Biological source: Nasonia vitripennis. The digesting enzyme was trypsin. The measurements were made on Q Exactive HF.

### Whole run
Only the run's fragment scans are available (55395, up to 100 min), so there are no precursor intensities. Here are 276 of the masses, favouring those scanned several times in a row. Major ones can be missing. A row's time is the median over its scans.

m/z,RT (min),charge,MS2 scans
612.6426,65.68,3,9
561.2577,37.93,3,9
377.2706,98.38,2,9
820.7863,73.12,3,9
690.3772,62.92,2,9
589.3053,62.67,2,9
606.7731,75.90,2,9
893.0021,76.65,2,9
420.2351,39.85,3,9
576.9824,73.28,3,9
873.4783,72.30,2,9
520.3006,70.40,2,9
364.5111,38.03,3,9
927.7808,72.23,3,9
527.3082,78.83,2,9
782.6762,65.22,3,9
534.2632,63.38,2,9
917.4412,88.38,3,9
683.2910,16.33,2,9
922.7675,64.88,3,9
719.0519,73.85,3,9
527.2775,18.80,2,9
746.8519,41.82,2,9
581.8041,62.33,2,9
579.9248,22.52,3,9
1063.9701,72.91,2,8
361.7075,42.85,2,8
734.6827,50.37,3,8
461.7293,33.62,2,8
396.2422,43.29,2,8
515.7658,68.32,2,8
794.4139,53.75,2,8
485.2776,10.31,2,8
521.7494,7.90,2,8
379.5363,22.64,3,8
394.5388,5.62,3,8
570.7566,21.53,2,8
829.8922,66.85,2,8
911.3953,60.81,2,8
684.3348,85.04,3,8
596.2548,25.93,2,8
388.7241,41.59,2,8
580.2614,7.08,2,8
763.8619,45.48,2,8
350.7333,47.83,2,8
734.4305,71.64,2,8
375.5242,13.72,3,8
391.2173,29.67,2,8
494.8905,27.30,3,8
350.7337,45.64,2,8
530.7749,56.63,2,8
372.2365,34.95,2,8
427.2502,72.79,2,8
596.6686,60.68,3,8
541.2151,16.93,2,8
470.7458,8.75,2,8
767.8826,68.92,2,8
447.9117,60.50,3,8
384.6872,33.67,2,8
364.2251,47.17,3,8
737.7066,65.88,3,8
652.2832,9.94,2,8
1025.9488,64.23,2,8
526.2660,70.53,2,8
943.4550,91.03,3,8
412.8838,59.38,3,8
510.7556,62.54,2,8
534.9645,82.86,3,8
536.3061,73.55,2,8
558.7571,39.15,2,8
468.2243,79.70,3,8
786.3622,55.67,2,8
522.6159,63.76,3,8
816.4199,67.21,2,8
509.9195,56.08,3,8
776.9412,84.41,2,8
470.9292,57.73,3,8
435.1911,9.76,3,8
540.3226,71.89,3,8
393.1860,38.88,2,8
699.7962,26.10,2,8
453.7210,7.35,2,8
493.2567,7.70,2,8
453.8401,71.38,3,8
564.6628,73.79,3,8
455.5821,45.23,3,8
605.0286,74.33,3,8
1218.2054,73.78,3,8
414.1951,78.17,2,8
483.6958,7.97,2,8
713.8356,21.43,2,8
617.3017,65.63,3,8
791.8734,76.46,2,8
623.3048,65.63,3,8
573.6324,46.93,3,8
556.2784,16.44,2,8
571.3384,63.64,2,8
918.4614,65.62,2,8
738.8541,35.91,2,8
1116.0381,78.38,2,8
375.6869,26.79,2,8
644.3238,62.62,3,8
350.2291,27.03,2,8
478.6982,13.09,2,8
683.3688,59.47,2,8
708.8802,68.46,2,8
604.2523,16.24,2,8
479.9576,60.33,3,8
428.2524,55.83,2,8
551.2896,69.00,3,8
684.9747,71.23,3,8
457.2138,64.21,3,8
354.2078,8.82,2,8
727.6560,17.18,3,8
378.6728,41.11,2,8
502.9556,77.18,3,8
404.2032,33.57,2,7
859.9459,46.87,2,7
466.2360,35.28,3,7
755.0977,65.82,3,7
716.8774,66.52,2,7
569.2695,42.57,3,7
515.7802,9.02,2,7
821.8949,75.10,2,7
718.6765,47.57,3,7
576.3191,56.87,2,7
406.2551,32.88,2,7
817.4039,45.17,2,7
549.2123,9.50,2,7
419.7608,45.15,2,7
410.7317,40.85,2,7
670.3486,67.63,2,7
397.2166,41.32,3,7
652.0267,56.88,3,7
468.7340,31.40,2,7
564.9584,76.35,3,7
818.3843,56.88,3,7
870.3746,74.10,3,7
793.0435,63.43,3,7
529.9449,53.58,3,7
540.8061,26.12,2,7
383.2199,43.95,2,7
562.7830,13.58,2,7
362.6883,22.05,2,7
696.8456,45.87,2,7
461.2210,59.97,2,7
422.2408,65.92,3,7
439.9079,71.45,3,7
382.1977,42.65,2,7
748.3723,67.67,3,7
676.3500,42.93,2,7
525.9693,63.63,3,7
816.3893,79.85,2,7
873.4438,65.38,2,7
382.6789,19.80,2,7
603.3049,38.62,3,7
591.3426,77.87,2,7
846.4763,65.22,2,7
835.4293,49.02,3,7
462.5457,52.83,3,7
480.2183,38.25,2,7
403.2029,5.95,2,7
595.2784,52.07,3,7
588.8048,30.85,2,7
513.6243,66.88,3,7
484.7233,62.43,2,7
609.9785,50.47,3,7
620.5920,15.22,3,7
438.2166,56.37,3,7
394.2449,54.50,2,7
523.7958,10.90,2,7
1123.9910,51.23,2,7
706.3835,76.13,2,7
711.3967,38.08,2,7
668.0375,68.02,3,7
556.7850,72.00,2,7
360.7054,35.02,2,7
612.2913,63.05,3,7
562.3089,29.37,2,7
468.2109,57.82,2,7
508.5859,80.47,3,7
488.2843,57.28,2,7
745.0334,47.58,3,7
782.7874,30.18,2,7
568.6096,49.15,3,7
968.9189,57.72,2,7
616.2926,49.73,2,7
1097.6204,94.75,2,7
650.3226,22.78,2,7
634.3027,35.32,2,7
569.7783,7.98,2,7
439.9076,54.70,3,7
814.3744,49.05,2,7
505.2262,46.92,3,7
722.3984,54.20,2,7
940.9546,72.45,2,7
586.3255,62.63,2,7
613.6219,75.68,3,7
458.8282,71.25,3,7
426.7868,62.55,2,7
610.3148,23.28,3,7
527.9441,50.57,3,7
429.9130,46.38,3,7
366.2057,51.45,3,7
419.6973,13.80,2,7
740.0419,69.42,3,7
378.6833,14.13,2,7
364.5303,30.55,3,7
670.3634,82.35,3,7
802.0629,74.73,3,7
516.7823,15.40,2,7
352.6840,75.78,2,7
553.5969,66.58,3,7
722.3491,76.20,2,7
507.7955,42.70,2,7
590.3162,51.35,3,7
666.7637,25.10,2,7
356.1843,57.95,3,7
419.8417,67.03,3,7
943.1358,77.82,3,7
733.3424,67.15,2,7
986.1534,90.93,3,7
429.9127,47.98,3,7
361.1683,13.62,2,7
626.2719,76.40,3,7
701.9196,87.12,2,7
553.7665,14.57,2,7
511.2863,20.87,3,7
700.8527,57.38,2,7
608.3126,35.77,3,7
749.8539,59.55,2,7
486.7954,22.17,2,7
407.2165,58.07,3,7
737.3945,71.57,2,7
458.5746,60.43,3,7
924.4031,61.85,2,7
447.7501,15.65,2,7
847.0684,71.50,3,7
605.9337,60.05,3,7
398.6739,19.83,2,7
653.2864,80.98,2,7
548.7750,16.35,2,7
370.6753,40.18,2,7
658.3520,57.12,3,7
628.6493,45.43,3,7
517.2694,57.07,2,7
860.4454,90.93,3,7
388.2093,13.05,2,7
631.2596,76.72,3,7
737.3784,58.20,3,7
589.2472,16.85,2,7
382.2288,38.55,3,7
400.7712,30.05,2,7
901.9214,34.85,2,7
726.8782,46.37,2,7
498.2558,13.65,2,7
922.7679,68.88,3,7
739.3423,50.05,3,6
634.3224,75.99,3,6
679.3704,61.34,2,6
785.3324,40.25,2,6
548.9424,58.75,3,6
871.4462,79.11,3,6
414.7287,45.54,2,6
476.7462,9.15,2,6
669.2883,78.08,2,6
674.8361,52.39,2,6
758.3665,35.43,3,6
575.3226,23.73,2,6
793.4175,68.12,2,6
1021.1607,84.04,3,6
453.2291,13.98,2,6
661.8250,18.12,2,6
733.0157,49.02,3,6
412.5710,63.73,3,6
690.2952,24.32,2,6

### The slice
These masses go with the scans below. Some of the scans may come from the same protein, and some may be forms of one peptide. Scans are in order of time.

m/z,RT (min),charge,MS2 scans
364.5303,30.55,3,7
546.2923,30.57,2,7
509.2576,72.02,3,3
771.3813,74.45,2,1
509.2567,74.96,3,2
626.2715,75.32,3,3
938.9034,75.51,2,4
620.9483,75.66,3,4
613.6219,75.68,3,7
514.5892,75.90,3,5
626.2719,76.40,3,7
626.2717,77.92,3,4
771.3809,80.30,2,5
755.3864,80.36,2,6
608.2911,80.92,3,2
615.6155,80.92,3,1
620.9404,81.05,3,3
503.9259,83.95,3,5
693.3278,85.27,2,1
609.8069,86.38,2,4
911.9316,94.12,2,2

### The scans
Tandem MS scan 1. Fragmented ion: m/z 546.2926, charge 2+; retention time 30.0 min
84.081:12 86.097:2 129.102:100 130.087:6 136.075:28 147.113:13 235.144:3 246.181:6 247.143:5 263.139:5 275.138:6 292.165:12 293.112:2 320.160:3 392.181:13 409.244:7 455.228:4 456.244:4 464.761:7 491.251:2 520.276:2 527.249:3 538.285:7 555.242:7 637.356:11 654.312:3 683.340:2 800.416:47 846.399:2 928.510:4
Matched peaks: 147.113 is y1+ | 246.181 is y2+ | 409.244 is y3+ | 538.285 is y4+ | 637.356 is y5+ | 800.416 is y6+ | 928.510 is y7+ | 464.761 is y7++ | 292.165 is b2+ | 455.228 is b3+ | 683.340 is b5+ | 846.399 is b6+ | 129.102 is y1-H2O+ | 130.087 is y1-NH3+ | 520.276 is y4-H2O+ | 456.244 is y7-NH3++ | 275.138 is b2-NH3+ | 235.144 is internal YV-CO | 263.139 is internal YV | 293.112 is internal EY | 392.181 is internal YVE | 491.251 is internal VEYV | 555.242 is internal YVEY | 84.081 is immonium K-NH3 | 136.075 is immonium Y
Proposed sequence: YKYVEYVK (confident, 99%)

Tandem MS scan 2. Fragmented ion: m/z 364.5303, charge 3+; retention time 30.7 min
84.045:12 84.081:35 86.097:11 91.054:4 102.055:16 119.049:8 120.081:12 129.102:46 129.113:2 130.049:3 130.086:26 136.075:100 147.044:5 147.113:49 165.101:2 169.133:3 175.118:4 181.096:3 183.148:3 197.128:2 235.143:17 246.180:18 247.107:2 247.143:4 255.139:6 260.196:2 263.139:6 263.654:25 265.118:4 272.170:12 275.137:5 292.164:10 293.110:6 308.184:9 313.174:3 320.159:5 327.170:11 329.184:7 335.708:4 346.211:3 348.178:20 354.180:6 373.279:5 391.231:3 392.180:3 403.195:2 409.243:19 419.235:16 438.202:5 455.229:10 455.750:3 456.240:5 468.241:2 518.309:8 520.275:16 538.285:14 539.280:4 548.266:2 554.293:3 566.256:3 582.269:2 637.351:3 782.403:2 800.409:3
The same neutral mass as scan 1, at another charge. Recurring here: scan 1's b2+, b3+, y1+, y2+, y3+, y4+, y5+ and y6+.
Matched peaks: 147.113 is y1+ | 246.180 is y2+ | 409.243 is y3+ | 538.285 is y4+ | 637.351 is y5+ | 800.409 is y6+ | 292.164 is b2+ | 455.229 is b3+ | 554.293 is b4+ | 129.102 is y1-H2O+ | 130.086 is y1-NH3+ | 391.231 is y3-H2O+ | 520.275 is y4-H2O+ | 782.403 is y6-H2O+ | 455.750 is y7-H2O++ | 456.240 is y7-NH3++ | 275.137 is b2-NH3+ | 438.202 is b3-NH3+ | 235.143 is internal YV-CO | 263.139 is internal YV | 265.118 is internal EY-CO | 293.110 is internal EY | 392.180 is internal YVE | 84.045 is immonium E-H2O | 84.081 is immonium K-NH3 | 102.055 is immonium E | 136.075 is immonium Y
Proposed sequence: YKYVEYVK (confident, 99%)

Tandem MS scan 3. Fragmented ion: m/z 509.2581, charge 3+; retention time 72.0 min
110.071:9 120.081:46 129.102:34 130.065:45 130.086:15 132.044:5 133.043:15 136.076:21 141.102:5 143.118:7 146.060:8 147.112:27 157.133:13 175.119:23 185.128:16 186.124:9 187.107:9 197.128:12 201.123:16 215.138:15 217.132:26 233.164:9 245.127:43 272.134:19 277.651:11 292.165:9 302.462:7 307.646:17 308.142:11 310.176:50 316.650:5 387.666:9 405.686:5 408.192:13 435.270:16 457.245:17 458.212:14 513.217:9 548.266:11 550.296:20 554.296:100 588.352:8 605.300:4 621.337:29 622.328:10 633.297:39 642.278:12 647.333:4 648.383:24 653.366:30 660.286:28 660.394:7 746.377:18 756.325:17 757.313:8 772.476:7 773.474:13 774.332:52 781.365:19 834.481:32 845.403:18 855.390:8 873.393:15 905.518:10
Matched peaks: 147.112 is y1+ | 310.176 is y2+ | 457.245 is y3+ | 554.296 is y4+ | 277.651 is y4++ | 653.366 is y5+ | 272.134 is b2+ | 458.212 is b3+ | 660.286 is b4+ | 774.332 is b5+ | 387.666 is b5++ | 873.393 is b6+ | 129.102 is y1-H2O+ | 130.086 is y1-NH3+ | 292.165 is y2-H2O+ | 642.278 is b4-H2O+ | 756.325 is b5-H2O+ | 757.313 is b5-NH3+ | 855.390 is b6-H2O+ | 845.403 is a6+ | 197.128 is internal VP | 217.132 is internal PF-CO | 245.127 is internal PF | 408.192 is internal PFY | 120.081 is immonium F | 136.076 is immonium Y
Proposed sequence: RDWW(ox)NVVPFYK (leaning, 70%)

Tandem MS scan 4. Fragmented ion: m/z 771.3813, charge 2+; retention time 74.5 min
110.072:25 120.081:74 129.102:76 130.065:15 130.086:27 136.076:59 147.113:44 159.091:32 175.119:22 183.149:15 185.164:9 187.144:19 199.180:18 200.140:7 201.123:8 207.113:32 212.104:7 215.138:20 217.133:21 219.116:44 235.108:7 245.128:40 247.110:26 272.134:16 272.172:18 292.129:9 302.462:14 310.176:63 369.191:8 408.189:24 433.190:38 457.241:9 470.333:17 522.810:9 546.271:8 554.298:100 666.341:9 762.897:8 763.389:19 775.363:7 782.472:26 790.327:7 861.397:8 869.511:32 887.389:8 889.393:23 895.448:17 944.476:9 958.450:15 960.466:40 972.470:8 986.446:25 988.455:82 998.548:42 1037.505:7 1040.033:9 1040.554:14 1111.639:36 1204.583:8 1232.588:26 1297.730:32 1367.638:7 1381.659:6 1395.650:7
Matched peaks: 147.113 is y1+ | 310.176 is y2+ | 457.241 is y3+ | 554.298 is y4+ | 272.134 is b2+ | 790.327 is b5+ | 889.393 is b6+ | 988.455 is b7+ | 1232.588 is b9+ | 1395.650 is b10+ | 129.102 is y1-H2O+ | 130.086 is y1-NH3+ | 1367.638 is y10-H2O+ | 861.397 is a6+ | 960.466 is a7+ | 1204.583 is a9+ | 408.189 is internal PFY | 120.081 is immonium F | 136.076 is immonium Y | 159.091 is immonium W
Proposed sequence: RDWW(diox)NVVPFYK (tentative, 45%); alternatively RDW(diox)WNVVPFYK (tentative, 40%)

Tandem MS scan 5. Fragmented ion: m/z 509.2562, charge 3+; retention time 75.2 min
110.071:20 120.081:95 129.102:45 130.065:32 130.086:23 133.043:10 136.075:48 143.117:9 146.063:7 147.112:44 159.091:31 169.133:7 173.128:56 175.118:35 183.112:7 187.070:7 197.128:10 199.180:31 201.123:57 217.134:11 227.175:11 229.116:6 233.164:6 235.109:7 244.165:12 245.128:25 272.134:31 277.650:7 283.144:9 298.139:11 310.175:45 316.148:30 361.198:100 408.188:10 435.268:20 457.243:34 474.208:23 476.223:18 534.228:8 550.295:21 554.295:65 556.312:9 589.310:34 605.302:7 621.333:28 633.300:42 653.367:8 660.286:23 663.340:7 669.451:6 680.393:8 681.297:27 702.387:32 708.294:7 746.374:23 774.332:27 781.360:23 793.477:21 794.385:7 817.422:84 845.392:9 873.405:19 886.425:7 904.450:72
Matched peaks: 147.112 is y1+ | 310.175 is y2+ | 457.243 is y3+ | 554.295 is y4+ | 277.650 is y4++ | 653.367 is y5+ | 272.134 is b2+ | 474.208 is b3+ | 660.286 is b4+ | 774.332 is b5+ | 873.405 is b6+ | 129.102 is y1-H2O+ | 130.086 is y1-NH3+ | 408.188 is internal PFY | 120.081 is immonium F | 136.075 is immonium Y | 159.091 is immonium W
Proposed sequence: RDW(ox)WNVVPFYK (leaning, 75%)

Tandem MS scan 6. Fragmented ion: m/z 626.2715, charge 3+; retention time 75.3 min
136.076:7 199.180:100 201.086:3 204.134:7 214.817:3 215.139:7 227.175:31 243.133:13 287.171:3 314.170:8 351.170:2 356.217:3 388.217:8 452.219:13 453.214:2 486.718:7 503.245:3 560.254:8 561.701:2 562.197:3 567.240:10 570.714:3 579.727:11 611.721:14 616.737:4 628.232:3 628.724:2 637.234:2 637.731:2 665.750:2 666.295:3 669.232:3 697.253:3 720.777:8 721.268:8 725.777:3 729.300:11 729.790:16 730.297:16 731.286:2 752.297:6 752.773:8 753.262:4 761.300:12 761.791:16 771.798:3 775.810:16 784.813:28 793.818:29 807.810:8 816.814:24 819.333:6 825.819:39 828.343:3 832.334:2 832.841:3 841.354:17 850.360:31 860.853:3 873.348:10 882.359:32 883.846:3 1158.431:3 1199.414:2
Matched peaks: 204.134 is y2+ | 351.170 is y3+ | 452.219 is y4+ | 567.240 is y5+ | 730.297 is y6+ | 669.232 is y11++ | 725.777 is y12++ | 761.300 is y13++ | 825.819 is y14++ | 882.359 is y15++ | 227.175 is b2+ | 356.217 is b3+ | 287.171 is y3-CH4SO+ | 388.217 is y4-CH4SO+ | 503.245 is y5-CH4SO+ | 637.234 is y11-CH4SO++ | 729.300 is y13-CH4SO++ | 752.297 is y13-H2O++ | 752.773 is y13-NH3++ | 793.818 is y14-CH4SO++ | 816.814 is y14-H2O++ | 850.360 is y15-CH4SO++ | 873.348 is y15-H2O++ | 199.180 is a2+ | 201.086 is internal EA | 215.139 is internal LE-CO | 243.133 is internal LE | 314.170 is internal LEA | 136.076 is immonium Y | 637.731 is y11-CH4SO++ iso1
Proposed sequence: ILEAIDSGYFYDTM(ox)GK with a calcium ion in place of two protons (+37.947 Da); the site is not settled (fairly confident, 90%)

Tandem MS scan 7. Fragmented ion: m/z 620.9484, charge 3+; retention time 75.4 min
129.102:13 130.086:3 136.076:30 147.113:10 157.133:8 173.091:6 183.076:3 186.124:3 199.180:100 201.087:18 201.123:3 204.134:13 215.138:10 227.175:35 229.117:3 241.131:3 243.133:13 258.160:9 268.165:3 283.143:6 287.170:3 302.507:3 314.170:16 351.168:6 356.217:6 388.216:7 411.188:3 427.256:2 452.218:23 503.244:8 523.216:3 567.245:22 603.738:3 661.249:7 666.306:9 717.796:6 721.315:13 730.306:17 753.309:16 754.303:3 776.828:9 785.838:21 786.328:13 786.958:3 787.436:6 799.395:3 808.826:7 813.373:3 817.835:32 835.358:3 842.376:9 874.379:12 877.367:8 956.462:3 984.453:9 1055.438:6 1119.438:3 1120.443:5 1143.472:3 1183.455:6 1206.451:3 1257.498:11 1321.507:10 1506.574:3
Matched peaks: none made
Proposed sequence: none found

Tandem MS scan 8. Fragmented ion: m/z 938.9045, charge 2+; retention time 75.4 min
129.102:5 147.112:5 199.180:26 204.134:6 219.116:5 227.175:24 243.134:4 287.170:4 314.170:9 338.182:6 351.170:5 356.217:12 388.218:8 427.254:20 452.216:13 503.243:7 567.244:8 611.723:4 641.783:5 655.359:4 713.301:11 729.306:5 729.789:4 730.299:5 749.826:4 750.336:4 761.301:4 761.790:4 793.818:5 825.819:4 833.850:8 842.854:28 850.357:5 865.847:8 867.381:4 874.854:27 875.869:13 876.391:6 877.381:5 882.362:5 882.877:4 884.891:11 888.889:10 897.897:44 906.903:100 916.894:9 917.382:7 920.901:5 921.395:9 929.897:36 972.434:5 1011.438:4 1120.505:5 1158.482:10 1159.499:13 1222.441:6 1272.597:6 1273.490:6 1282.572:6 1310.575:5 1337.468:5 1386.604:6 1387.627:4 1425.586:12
Same neutral mass and time as scan 6, whose y2+, y3+, y4+, y5+, y6+, y13++, y14++ and y15++ are here too. So this is probably the same peptide, though this scan can't settle it alone.
Matched peaks: none made
Proposed sequence: none found

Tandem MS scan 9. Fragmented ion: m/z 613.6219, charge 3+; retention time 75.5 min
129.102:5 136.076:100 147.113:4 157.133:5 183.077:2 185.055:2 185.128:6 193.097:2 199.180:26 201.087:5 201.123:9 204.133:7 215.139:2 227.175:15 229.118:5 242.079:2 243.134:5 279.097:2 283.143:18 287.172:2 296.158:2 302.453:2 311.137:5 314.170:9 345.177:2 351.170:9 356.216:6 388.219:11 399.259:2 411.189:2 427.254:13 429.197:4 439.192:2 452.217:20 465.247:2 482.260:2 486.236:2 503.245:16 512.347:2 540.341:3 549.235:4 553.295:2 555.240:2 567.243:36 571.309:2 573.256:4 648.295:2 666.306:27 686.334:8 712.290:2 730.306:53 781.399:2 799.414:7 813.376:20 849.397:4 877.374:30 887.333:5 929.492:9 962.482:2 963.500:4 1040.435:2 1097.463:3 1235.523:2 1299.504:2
Compared with scan 6, the neutral mass is about 37.95 Da lighter. Shared peaks include that scan's b2+, b3+, y2+, y3+, y4+, y5+ and y6+.
Matched peaks: 147.113 is y1+ | 204.133 is y2+ | 351.170 is y3+ | 452.217 is y4+ | 567.243 is y5+ | 730.306 is y6+ | 877.374 is y7+ | 439.192 is y7++ | 1040.435 is y8+ | 1097.463 is y9+ | 549.235 is y9++ | 1299.504 is y11+ | 227.175 is b2+ | 356.216 is b3+ | 427.254 is b4+ | 540.341 is b5+ | 799.414 is b8+ | 962.482 is b9+ | 129.102 is y1-H2O+ | 287.172 is y3-CH4SO+ | 388.219 is y4-CH4SO+ | 503.245 is y5-CH4SO+ | 666.306 is y6-CH4SO+ | 712.290 is y6-H2O+ | 813.376 is y7-CH4SO+ | 1235.523 is y11-CH4SO+ | 781.399 is b8-H2O+ | 199.180 is a2+ | 399.259 is a4+ | 512.347 is a5+ | 157.133 is internal AI-CO | 183.077 is internal EA-H2O | 185.128 is internal AI | 201.087 is internal EA | 201.123 is internal ID-CO | 215.139 is internal LE-CO | 229.118 is internal ID | 243.134 is internal LE | 279.097 is internal YD | 283.143 is internal YF-CO | 296.158 is internal LEA-H2O | 311.137 is internal YF | 314.170 is internal LEA | 429.197 is internal EAID | 136.076 is immonium Y
Proposed sequence: ILEAIDSGYFYDTM(ox)GK (confident, 99%)

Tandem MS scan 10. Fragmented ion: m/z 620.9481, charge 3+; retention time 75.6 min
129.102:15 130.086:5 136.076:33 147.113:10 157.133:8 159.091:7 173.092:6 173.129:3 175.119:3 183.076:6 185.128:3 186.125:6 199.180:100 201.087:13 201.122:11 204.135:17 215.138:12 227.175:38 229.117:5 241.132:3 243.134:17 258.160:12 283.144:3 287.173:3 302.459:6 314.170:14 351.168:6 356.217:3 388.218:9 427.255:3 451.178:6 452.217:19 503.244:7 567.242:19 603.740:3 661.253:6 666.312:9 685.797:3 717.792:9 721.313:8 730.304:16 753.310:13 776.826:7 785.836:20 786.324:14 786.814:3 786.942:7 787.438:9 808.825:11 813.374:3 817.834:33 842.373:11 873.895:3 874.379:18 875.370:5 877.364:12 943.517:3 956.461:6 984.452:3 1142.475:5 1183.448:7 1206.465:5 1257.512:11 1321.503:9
Matched peaks: none made
Proposed sequence: not identified

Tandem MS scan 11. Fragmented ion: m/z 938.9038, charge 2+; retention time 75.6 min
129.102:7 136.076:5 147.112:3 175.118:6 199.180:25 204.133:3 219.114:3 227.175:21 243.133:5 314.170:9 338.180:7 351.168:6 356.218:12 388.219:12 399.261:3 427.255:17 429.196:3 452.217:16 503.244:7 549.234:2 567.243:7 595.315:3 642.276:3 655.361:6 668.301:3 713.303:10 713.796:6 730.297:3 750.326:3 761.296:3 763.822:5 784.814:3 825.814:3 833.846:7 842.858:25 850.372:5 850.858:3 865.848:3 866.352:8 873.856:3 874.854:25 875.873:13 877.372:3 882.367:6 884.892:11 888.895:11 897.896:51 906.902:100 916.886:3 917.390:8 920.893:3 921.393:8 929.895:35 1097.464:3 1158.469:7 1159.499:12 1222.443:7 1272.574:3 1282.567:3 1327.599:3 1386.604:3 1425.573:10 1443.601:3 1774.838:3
The same neutral mass and time as scan 6, whose y2+, y3+, y4+, y5+, y6+, y13++, y14++ and y15++ recur. So it is probably the same peptide, though this scan can't settle it alone.
Matched peaks: none made
Proposed sequence: no peptide assigned

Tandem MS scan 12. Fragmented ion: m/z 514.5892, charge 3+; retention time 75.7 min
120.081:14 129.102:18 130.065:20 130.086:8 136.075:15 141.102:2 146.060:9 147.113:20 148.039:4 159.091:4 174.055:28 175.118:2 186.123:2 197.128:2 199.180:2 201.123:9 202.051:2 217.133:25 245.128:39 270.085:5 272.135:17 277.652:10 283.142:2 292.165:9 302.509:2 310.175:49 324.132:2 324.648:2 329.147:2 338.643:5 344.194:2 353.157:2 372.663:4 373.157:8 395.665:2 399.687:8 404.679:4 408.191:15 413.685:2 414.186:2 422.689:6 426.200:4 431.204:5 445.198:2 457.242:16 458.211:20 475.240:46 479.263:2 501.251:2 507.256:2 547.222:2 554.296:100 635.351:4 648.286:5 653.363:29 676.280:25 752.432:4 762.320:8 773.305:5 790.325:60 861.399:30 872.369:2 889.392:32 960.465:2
Matched peaks: 147.113 is y1+ | 310.175 is y2+ | 457.242 is y3+ | 554.296 is y4+ | 277.652 is y4++ | 653.363 is y5+ | 752.432 is y6+ | 272.135 is b2+ | 458.211 is b3+ | 676.280 is b4+ | 338.643 is b4++ | 790.325 is b5+ | 395.665 is b5++ | 889.392 is b6+ | 445.198 is b6++ | 129.102 is y1-H2O+ | 130.086 is y1-NH3+ | 292.165 is y2-H2O+ | 773.305 is b5-NH3+ | 872.369 is b6-NH3+ | 648.286 is a4+ | 861.399 is a6+ | 197.128 is internal VP | 217.133 is internal PF-CO | 245.128 is internal PF | 344.194 is internal VPF | 408.191 is internal PFY | 507.256 is internal VPFY | 120.081 is immonium F | 136.075 is immonium Y | 159.091 is immonium W
Proposed sequence: RDWW(diox)NVVPFYK (fairly confident, 90%)

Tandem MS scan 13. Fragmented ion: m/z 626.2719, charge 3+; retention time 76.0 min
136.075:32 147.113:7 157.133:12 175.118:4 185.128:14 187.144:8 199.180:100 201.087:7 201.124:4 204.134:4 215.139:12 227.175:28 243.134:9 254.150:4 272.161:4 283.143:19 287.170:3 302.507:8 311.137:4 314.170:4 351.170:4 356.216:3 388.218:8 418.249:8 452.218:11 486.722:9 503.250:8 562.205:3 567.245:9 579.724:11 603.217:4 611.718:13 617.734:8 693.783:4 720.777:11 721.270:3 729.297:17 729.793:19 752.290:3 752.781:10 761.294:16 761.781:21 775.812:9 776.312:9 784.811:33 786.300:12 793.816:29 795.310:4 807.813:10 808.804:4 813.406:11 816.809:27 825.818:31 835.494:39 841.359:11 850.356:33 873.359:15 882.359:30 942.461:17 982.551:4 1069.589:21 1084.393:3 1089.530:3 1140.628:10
Same precursor as scan 6. A modification may sit on another residue here, which would move the fragments between the two sites. Recurring here: scan 6's b2+, b3+, y2+, y3+, y4+, y13++, y14++ and y15++.
Matched peaks: 147.113 is y1+ | 204.134 is y2+ | 351.170 is y3+ | 452.218 is y4+ | 611.718 is y10++ | 761.294 is y13++ | 825.818 is y14++ | 882.359 is y15++ | 227.175 is b2+ | 356.216 is b3+ | 287.170 is y3-CH4SO+ | 388.218 is y4-CH4SO+ | 579.724 is y10-CH4SO++ | 603.217 is y10-NH3++ | 729.297 is y13-CH4SO++ | 752.290 is y13-H2O++ | 752.781 is y13-NH3++ | 793.816 is y14-CH4SO++ | 816.809 is y14-H2O++ | 850.356 is y15-CH4SO++ | 873.359 is y15-H2O++ | 199.180 is a2+ | 314.170 is internal LEA | 136.075 is immonium Y | 729.793 is y13-CH4SO++ iso1
Proposed sequence: ILEAIDSGYFYDTM(ox)GK + a calcium ion in place of two protons (+37.947 Da) (site open) (fairly confident, 90%)

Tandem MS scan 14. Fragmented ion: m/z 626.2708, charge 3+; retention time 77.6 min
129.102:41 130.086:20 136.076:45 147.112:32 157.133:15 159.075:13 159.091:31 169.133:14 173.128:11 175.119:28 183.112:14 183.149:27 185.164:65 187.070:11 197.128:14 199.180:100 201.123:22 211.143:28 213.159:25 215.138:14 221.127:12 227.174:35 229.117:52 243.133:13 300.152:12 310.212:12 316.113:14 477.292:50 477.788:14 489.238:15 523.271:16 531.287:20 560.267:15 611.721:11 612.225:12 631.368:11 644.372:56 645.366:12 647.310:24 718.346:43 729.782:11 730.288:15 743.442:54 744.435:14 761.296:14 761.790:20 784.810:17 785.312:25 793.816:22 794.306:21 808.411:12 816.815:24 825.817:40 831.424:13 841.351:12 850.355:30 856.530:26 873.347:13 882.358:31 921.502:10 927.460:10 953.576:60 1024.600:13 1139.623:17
Matched peaks: 147.112 is y1+ | 611.721 is y10++ | 761.296 is y13++ | 825.817 is y14++ | 882.358 is y15++ | 227.174 is b2+ | 129.102 is y1-H2O+ | 130.086 is y1-NH3+ | 793.816 is y14-CH4SO++ | 816.815 is y14-H2O++ | 850.355 is y15-CH4SO++ | 873.347 is y15-H2O++ | 199.180 is a2+ | 300.152 is internal AID | 136.076 is immonium Y | 612.225 is y10++ iso1
Proposed sequence: ILEAIDSGYFYDTM(ox)GK + a calcium ion in place of two protons (+37.947 Da) (site open) (doubtful, 35%)

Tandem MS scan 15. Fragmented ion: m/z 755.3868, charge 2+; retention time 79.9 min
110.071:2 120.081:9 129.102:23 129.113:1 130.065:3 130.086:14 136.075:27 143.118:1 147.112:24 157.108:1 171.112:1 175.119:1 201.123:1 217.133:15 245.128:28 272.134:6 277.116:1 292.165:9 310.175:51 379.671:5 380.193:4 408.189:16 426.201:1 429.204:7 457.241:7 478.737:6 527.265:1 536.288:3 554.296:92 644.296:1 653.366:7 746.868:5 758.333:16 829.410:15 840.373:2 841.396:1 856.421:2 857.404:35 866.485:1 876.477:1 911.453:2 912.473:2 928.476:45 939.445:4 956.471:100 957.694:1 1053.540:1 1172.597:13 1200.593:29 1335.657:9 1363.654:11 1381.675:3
Compared with scan 12, this peptide measures about 31.99 Da lighter. The peaks in common include that scan's b2+, y1+, y2+, y3+, y4+ and y5+. Moved by the same mass, divided by the ion's charge: scan 12's b4+ to 644.296, b5+ to 758.333, b5++ to 379.671, b6+ to 857.404, b6++ to 429.204.
Matched peaks: 147.112 is y1+ | 310.175 is y2+ | 457.241 is y3+ | 554.296 is y4+ | 653.366 is y5+ | 272.134 is b2+ | 644.296 is b4+ | 758.333 is b5+ | 379.671 is b5++ | 857.404 is b6+ | 429.204 is b6++ | 956.471 is b7+ | 478.737 is b7++ | 527.265 is b8++ | 1200.593 is b9+ | 1363.654 is b10+ | 129.102 is y1-H2O+ | 130.086 is y1-NH3+ | 292.165 is y2-H2O+ | 536.288 is y4-H2O+ | 1335.657 is y10-H2O+ | 840.373 is b6-NH3+ | 939.445 is b7-NH3+ | 129.113 is a1+ | 829.410 is a6+ | 928.476 is a7+ | 1172.597 is a9+ | 746.868 is precursor-NH3++ | 217.133 is internal PF-CO | 245.128 is internal PF | 408.189 is internal PFY | 120.081 is immonium F | 136.075 is immonium Y
Proposed sequence: RDWWNVVPFYK (confident, 99%)

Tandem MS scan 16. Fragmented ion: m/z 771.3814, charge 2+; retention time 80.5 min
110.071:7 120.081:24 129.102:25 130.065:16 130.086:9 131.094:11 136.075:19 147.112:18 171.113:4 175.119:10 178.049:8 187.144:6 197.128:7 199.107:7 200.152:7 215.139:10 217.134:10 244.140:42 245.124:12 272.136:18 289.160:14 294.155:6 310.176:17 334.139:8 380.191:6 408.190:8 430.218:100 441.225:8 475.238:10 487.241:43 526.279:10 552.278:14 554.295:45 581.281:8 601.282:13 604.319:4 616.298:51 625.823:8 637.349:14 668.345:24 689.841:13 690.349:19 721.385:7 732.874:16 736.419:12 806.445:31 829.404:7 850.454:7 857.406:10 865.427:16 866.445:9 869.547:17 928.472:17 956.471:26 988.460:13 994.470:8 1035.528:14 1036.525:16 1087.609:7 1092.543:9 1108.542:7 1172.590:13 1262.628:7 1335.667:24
Matched peaks: 147.112 is y1+ | 310.176 is y2+ | 554.295 is y4+ | 272.136 is b2+ | 988.460 is b7+ | 129.102 is y1-H2O+ | 130.086 is y1-NH3+ | 1035.528 is y8-NH3+ | 244.140 is a2+ | 408.190 is internal PFY | 120.081 is immonium F | 136.075 is immonium Y | 1036.525 is y8-NH3+ iso1
Proposed sequence: RDW(diox)WNVVPFYK (doubtful, 25%); alternatively RDWW(diox)NVVPFYK (doubtful, 10%)

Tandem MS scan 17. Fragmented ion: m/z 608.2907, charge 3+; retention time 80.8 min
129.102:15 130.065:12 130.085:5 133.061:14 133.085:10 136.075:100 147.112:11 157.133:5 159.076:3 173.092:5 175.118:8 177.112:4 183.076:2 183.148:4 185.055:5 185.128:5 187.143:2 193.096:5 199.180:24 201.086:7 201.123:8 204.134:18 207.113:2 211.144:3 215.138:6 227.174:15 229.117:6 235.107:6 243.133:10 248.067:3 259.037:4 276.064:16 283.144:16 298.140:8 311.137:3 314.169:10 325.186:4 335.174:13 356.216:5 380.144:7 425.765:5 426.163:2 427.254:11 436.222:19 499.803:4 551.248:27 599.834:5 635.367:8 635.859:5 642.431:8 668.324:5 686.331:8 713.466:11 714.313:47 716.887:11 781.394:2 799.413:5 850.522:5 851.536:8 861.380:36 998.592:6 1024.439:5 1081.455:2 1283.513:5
Compared with scan 9, the neutral mass is about 15.99 Da lighter. Recurring here: that scan's b2+, b3+, b4+, b8+, y1+ and y2+. Shifted by that mass: scan 9's y3+ to 335.174, y4+ to 436.222, y5+ to 551.248, y6+ to 714.313, y7+ to 861.380.
Matched peaks: 147.112 is y1+ | 204.134 is y2+ | 335.174 is y3+ | 436.222 is y4+ | 551.248 is y5+ | 714.313 is y6+ | 861.380 is y7+ | 1024.439 is y8+ | 1081.455 is y9+ | 1283.513 is y11+ | 227.174 is b2+ | 356.216 is b3+ | 427.254 is b4+ | 799.413 is b8+ | 129.102 is y1-H2O+ | 130.085 is y1-NH3+ | 199.180 is a2+ | 157.133 is internal AI-CO | 173.092 is internal EA-CO | 183.076 is internal EA-H2O | 185.128 is internal AI | 201.086 is internal EA | 201.123 is internal ID-CO | 215.138 is internal LE-CO | 229.117 is internal ID | 243.133 is internal LE | 283.144 is internal YF-CO | 311.137 is internal YF | 314.169 is internal LEA | 380.144 is internal YDT | 426.163 is internal FYD | 136.075 is immonium Y
Proposed sequence: ILEAIDSGYFYDTMGK (confident, 99%)

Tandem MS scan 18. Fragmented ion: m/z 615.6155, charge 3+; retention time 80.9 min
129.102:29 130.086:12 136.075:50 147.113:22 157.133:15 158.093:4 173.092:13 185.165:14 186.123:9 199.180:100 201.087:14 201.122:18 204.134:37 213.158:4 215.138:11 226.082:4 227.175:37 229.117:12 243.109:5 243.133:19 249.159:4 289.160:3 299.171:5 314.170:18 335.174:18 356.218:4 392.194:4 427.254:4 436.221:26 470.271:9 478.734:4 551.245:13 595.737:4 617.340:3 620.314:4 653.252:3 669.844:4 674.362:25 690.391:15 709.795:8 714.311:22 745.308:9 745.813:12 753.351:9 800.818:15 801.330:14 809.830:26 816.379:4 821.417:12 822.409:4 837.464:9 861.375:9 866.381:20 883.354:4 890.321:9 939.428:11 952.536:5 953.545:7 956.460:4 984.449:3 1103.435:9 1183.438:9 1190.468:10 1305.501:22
Matched peaks: none made
Proposed sequence: no peptide assigned

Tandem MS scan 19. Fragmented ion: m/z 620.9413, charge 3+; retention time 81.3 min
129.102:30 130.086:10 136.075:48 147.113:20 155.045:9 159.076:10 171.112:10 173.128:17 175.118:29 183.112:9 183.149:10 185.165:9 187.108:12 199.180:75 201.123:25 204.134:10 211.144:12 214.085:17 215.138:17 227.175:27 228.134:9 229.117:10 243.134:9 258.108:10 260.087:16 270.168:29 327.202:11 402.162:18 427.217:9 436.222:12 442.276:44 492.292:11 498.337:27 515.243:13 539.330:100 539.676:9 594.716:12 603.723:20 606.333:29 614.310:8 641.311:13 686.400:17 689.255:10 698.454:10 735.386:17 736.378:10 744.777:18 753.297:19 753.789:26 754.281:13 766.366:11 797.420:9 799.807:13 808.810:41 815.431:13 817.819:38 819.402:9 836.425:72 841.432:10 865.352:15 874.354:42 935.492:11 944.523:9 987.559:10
Matched peaks: 147.113 is y1+ | 204.134 is y2+ | 436.222 is y4+ | 753.297 is y13++ | 817.819 is y14++ | 227.175 is b2+ | 129.102 is y1-H2O+ | 130.086 is y1-NH3+ | 187.108 is y2-NH3+ | 808.810 is y14-H2O++ | 865.352 is y15-H2O++ | 199.180 is a2+ | 136.075 is immonium Y
Proposed sequence: ILEAIDSGYFYDTMGK, carrying a potassium ion in place of a proton (+37.956 Da) at an undetermined site (tentative, 40%)

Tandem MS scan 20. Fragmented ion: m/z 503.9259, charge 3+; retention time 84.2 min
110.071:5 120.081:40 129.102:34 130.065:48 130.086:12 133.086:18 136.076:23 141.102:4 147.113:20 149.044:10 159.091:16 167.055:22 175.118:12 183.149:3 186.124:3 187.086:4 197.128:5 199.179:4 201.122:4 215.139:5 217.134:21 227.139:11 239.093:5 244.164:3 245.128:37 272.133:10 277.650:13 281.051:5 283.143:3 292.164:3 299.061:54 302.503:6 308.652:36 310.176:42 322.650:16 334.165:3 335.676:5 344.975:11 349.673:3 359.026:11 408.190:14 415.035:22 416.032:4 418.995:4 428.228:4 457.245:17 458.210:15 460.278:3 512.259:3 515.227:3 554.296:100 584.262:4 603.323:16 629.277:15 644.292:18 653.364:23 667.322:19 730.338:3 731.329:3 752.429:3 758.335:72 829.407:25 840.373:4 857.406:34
The same neutral mass as scan 15, at another charge, but 4 min later. Shared peaks include scan 15's b4+, b5+, b6+, y1+, y2+, y3+, y4+ and y5+.
Matched peaks: 147.113 is y1+ | 310.176 is y2+ | 457.245 is y3+ | 554.296 is y4+ | 277.650 is y4++ | 653.364 is y5+ | 752.429 is y6+ | 272.133 is b2+ | 458.210 is b3+ | 644.292 is b4+ | 322.650 is b4++ | 758.335 is b5+ | 857.406 is b6+ | 129.102 is y1-H2O+ | 130.086 is y1-NH3+ | 292.164 is y2-H2O+ | 840.373 is b6-NH3+ | 730.338 is a5+ | 829.407 is a6+ | 197.128 is internal VP | 217.134 is internal PF-CO | 245.128 is internal PF | 408.190 is internal PFY | 120.081 is immonium F | 136.076 is immonium Y | 159.091 is immonium W
Proposed sequence: RDWWNVVPFYK (confident, 99%)

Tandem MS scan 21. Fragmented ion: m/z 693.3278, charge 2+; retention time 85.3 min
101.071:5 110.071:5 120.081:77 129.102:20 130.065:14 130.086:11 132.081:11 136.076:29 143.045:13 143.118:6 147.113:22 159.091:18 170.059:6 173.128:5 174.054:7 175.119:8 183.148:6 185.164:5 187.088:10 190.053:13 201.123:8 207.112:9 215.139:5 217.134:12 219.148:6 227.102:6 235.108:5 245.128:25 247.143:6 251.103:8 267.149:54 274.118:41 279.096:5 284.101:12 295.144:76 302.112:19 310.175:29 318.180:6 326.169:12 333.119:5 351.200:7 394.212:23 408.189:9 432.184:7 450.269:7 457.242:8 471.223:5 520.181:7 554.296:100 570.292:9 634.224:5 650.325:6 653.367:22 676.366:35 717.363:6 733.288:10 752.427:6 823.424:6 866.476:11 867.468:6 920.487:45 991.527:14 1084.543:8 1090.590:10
Compared with scan 12, this peptide measures about 156.10 Da lighter. Shared peaks include that scan's y1+, y2+, y3+, y4+, y5+ and y6+. Moved by the same mass: that scan's b3+ to 302.112 (b2+ here), b4+ to 520.181 (b3+ here), b5+ to 634.224 (b4+ here), b6+ to 733.288 (b5+ here).
Matched peaks: 147.113 is y1+ | 310.175 is y2+ | 457.242 is y3+ | 554.296 is y4+ | 653.367 is y5+ | 752.427 is y6+ | 866.476 is y7+ | 1084.543 is y8+ | 302.112 is b2+ | 520.181 is b3+ | 634.224 is b4+ | 733.288 is b5+ | 129.102 is y1-H2O+ | 130.086 is y1-NH3+ | 284.101 is b2-H2O+ | 274.118 is a2+ | 217.134 is internal PF-CO | 245.128 is internal PF | 333.119 is internal W(diox)N | 408.189 is internal PFY | 432.184 is internal W(diox)NV | 120.081 is immonium F | 136.076 is immonium Y | 159.091 is immonium W
Proposed sequence: DWW(diox)NVVPFYK (fairly confident, 90%)

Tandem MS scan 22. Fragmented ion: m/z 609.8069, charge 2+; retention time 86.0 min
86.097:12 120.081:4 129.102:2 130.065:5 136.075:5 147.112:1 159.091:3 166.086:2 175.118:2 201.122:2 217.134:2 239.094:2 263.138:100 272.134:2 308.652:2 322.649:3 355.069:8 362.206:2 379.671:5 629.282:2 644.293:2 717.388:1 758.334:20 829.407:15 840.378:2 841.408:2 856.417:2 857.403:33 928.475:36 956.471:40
Against scan 20, the neutral mass is about 291.16 Da lighter. Recurring here: scan 20's b2+, b4+, b4++, b5+ and b6+. Moved by the same mass: that scan's y3+ to 166.086 (y1+ here), y4+ to 263.138 (y2+ here), y5+ to 362.206 (y3+ here).
Matched peaks: 166.086 is y1+ | 263.138 is y2+ | 362.206 is y3+ | 272.134 is b2+ | 644.293 is b4+ | 322.649 is b4++ | 758.334 is b5+ | 379.671 is b5++ | 857.403 is b6+ | 956.471 is b7+ | 840.378 is b6-NH3+ | 829.407 is a6+ | 928.475 is a7+ | 120.081 is immonium F | 159.091 is immonium W
Proposed sequence: RDWWNVVPF (confident, 99%)

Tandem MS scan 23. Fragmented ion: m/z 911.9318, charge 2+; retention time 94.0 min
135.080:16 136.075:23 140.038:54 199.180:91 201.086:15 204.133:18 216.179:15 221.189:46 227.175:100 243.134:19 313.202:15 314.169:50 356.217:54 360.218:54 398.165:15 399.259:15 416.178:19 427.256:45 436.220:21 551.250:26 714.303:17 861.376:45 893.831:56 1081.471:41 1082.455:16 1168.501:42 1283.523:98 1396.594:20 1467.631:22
Same neutral mass as scan 17, in a different charge state, but 13 min later. Shared peaks include that scan's b4+, y2+, y4+, y5+, y6+, y7+, y9+ and y11+.
Matched peaks: 204.133 is y2+ | 436.220 is y4+ | 551.250 is y5+ | 714.303 is y6+ | 861.376 is y7+ | 1081.471 is y9+ | 1168.501 is y10+ | 1283.523 is y11+ | 1396.594 is y12+ | 1467.631 is y13+ | 227.175 is b2+ | 356.217 is b3+ | 427.256 is b4+ | 199.180 is a2+ | 399.259 is a4+ | 201.086 is internal EA | 243.134 is internal LE | 314.169 is internal LEA | 136.075 is immonium Y
Proposed sequence: ILEAIDSGYFYDTMGK (confident, 99%)

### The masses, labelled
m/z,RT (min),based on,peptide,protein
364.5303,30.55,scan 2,YKYVEYVK,Uncharacterized protein (A0A7M7IX93)
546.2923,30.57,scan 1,YKYVEYVK,Uncharacterized protein (A0A7M7IX93)
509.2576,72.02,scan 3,RDWW(ox)NVVPFYK (uncertain),"Uncharacterized protein (A0A7M7IX93), if the peptide is right"
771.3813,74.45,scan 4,RDWW(diox)NVVPFYK (site uncertain),Uncharacterized protein (A0A7M7IX93)
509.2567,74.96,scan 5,RDW(ox)WNVVPFYK (uncertain),"Uncharacterized protein (A0A7M7IX93), if the peptide is right"
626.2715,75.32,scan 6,"ILEAIDSGYFYDTM(ox)GK and a calcium ion in place of two protons (+37.947 Da), position not fixed by the fragments",Uncharacterized protein (A0A7M7IX93)
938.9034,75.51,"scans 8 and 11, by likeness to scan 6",ILEAIDSGYFYDTM(ox)GK with a calcium ion in place of two protons (+37.947 Da); the site is not settled,Uncharacterized protein (A0A7M7IX93)
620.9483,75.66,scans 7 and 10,unknown,-
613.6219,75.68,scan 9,ILEAIDSGYFYDTM(ox)GK,Uncharacterized protein (A0A7M7IX93)
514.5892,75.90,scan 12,RDWW(diox)NVVPFYK,Uncharacterized protein (A0A7M7IX93)
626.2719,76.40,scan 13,ILEAIDSGYFYDTM(ox)GK with a calcium ion in place of two protons (+37.947 Da); the site is not settled,Uncharacterized protein (A0A7M7IX93)
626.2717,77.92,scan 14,ILEAIDSGYFYDTM(ox)GK + a calcium ion in place of two protons (+37.947 Da) (site open) (only a guess),"Uncharacterized protein (A0A7M7IX93), if the peptide is right"
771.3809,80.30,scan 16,RDW(diox)WNVVPFYK (only a guess),"Uncharacterized protein (A0A7M7IX93), if the peptide is right"
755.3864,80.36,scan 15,RDWWNVVPFYK,Uncharacterized protein (A0A7M7IX93)
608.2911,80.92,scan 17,ILEAIDSGYFYDTMGK,Uncharacterized protein (A0A7M7IX93)
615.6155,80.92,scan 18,unknown,-
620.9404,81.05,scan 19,ILEAIDSGYFYDTMGK + a potassium ion in place of a proton (+37.956 Da) (site open) (only a guess),"Uncharacterized protein (A0A7M7IX93), if the peptide is right"
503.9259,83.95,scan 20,RDWWNVVPFYK,Uncharacterized protein (A0A7M7IX93)
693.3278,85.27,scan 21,DWW(diox)NVVPFYK,Uncharacterized protein (A0A7M7IX93)
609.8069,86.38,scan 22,RDWWNVVPF,Uncharacterized protein (A0A7M7IX93)
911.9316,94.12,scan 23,ILEAIDSGYFYDTMGK,Uncharacterized protein (A0A7M7IX93)

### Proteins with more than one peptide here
- Scans 1, 2, 4, 6, 9, 12, 13, 15, 17, 20, 21, 22 and 23: 5 peptides of Uncharacterized protein (A0A7M7IX93). These scans cover residues 322-340 and 346-361 of its 698 residues. Scans 3, 5, 14, 16 and 19 may belong here too.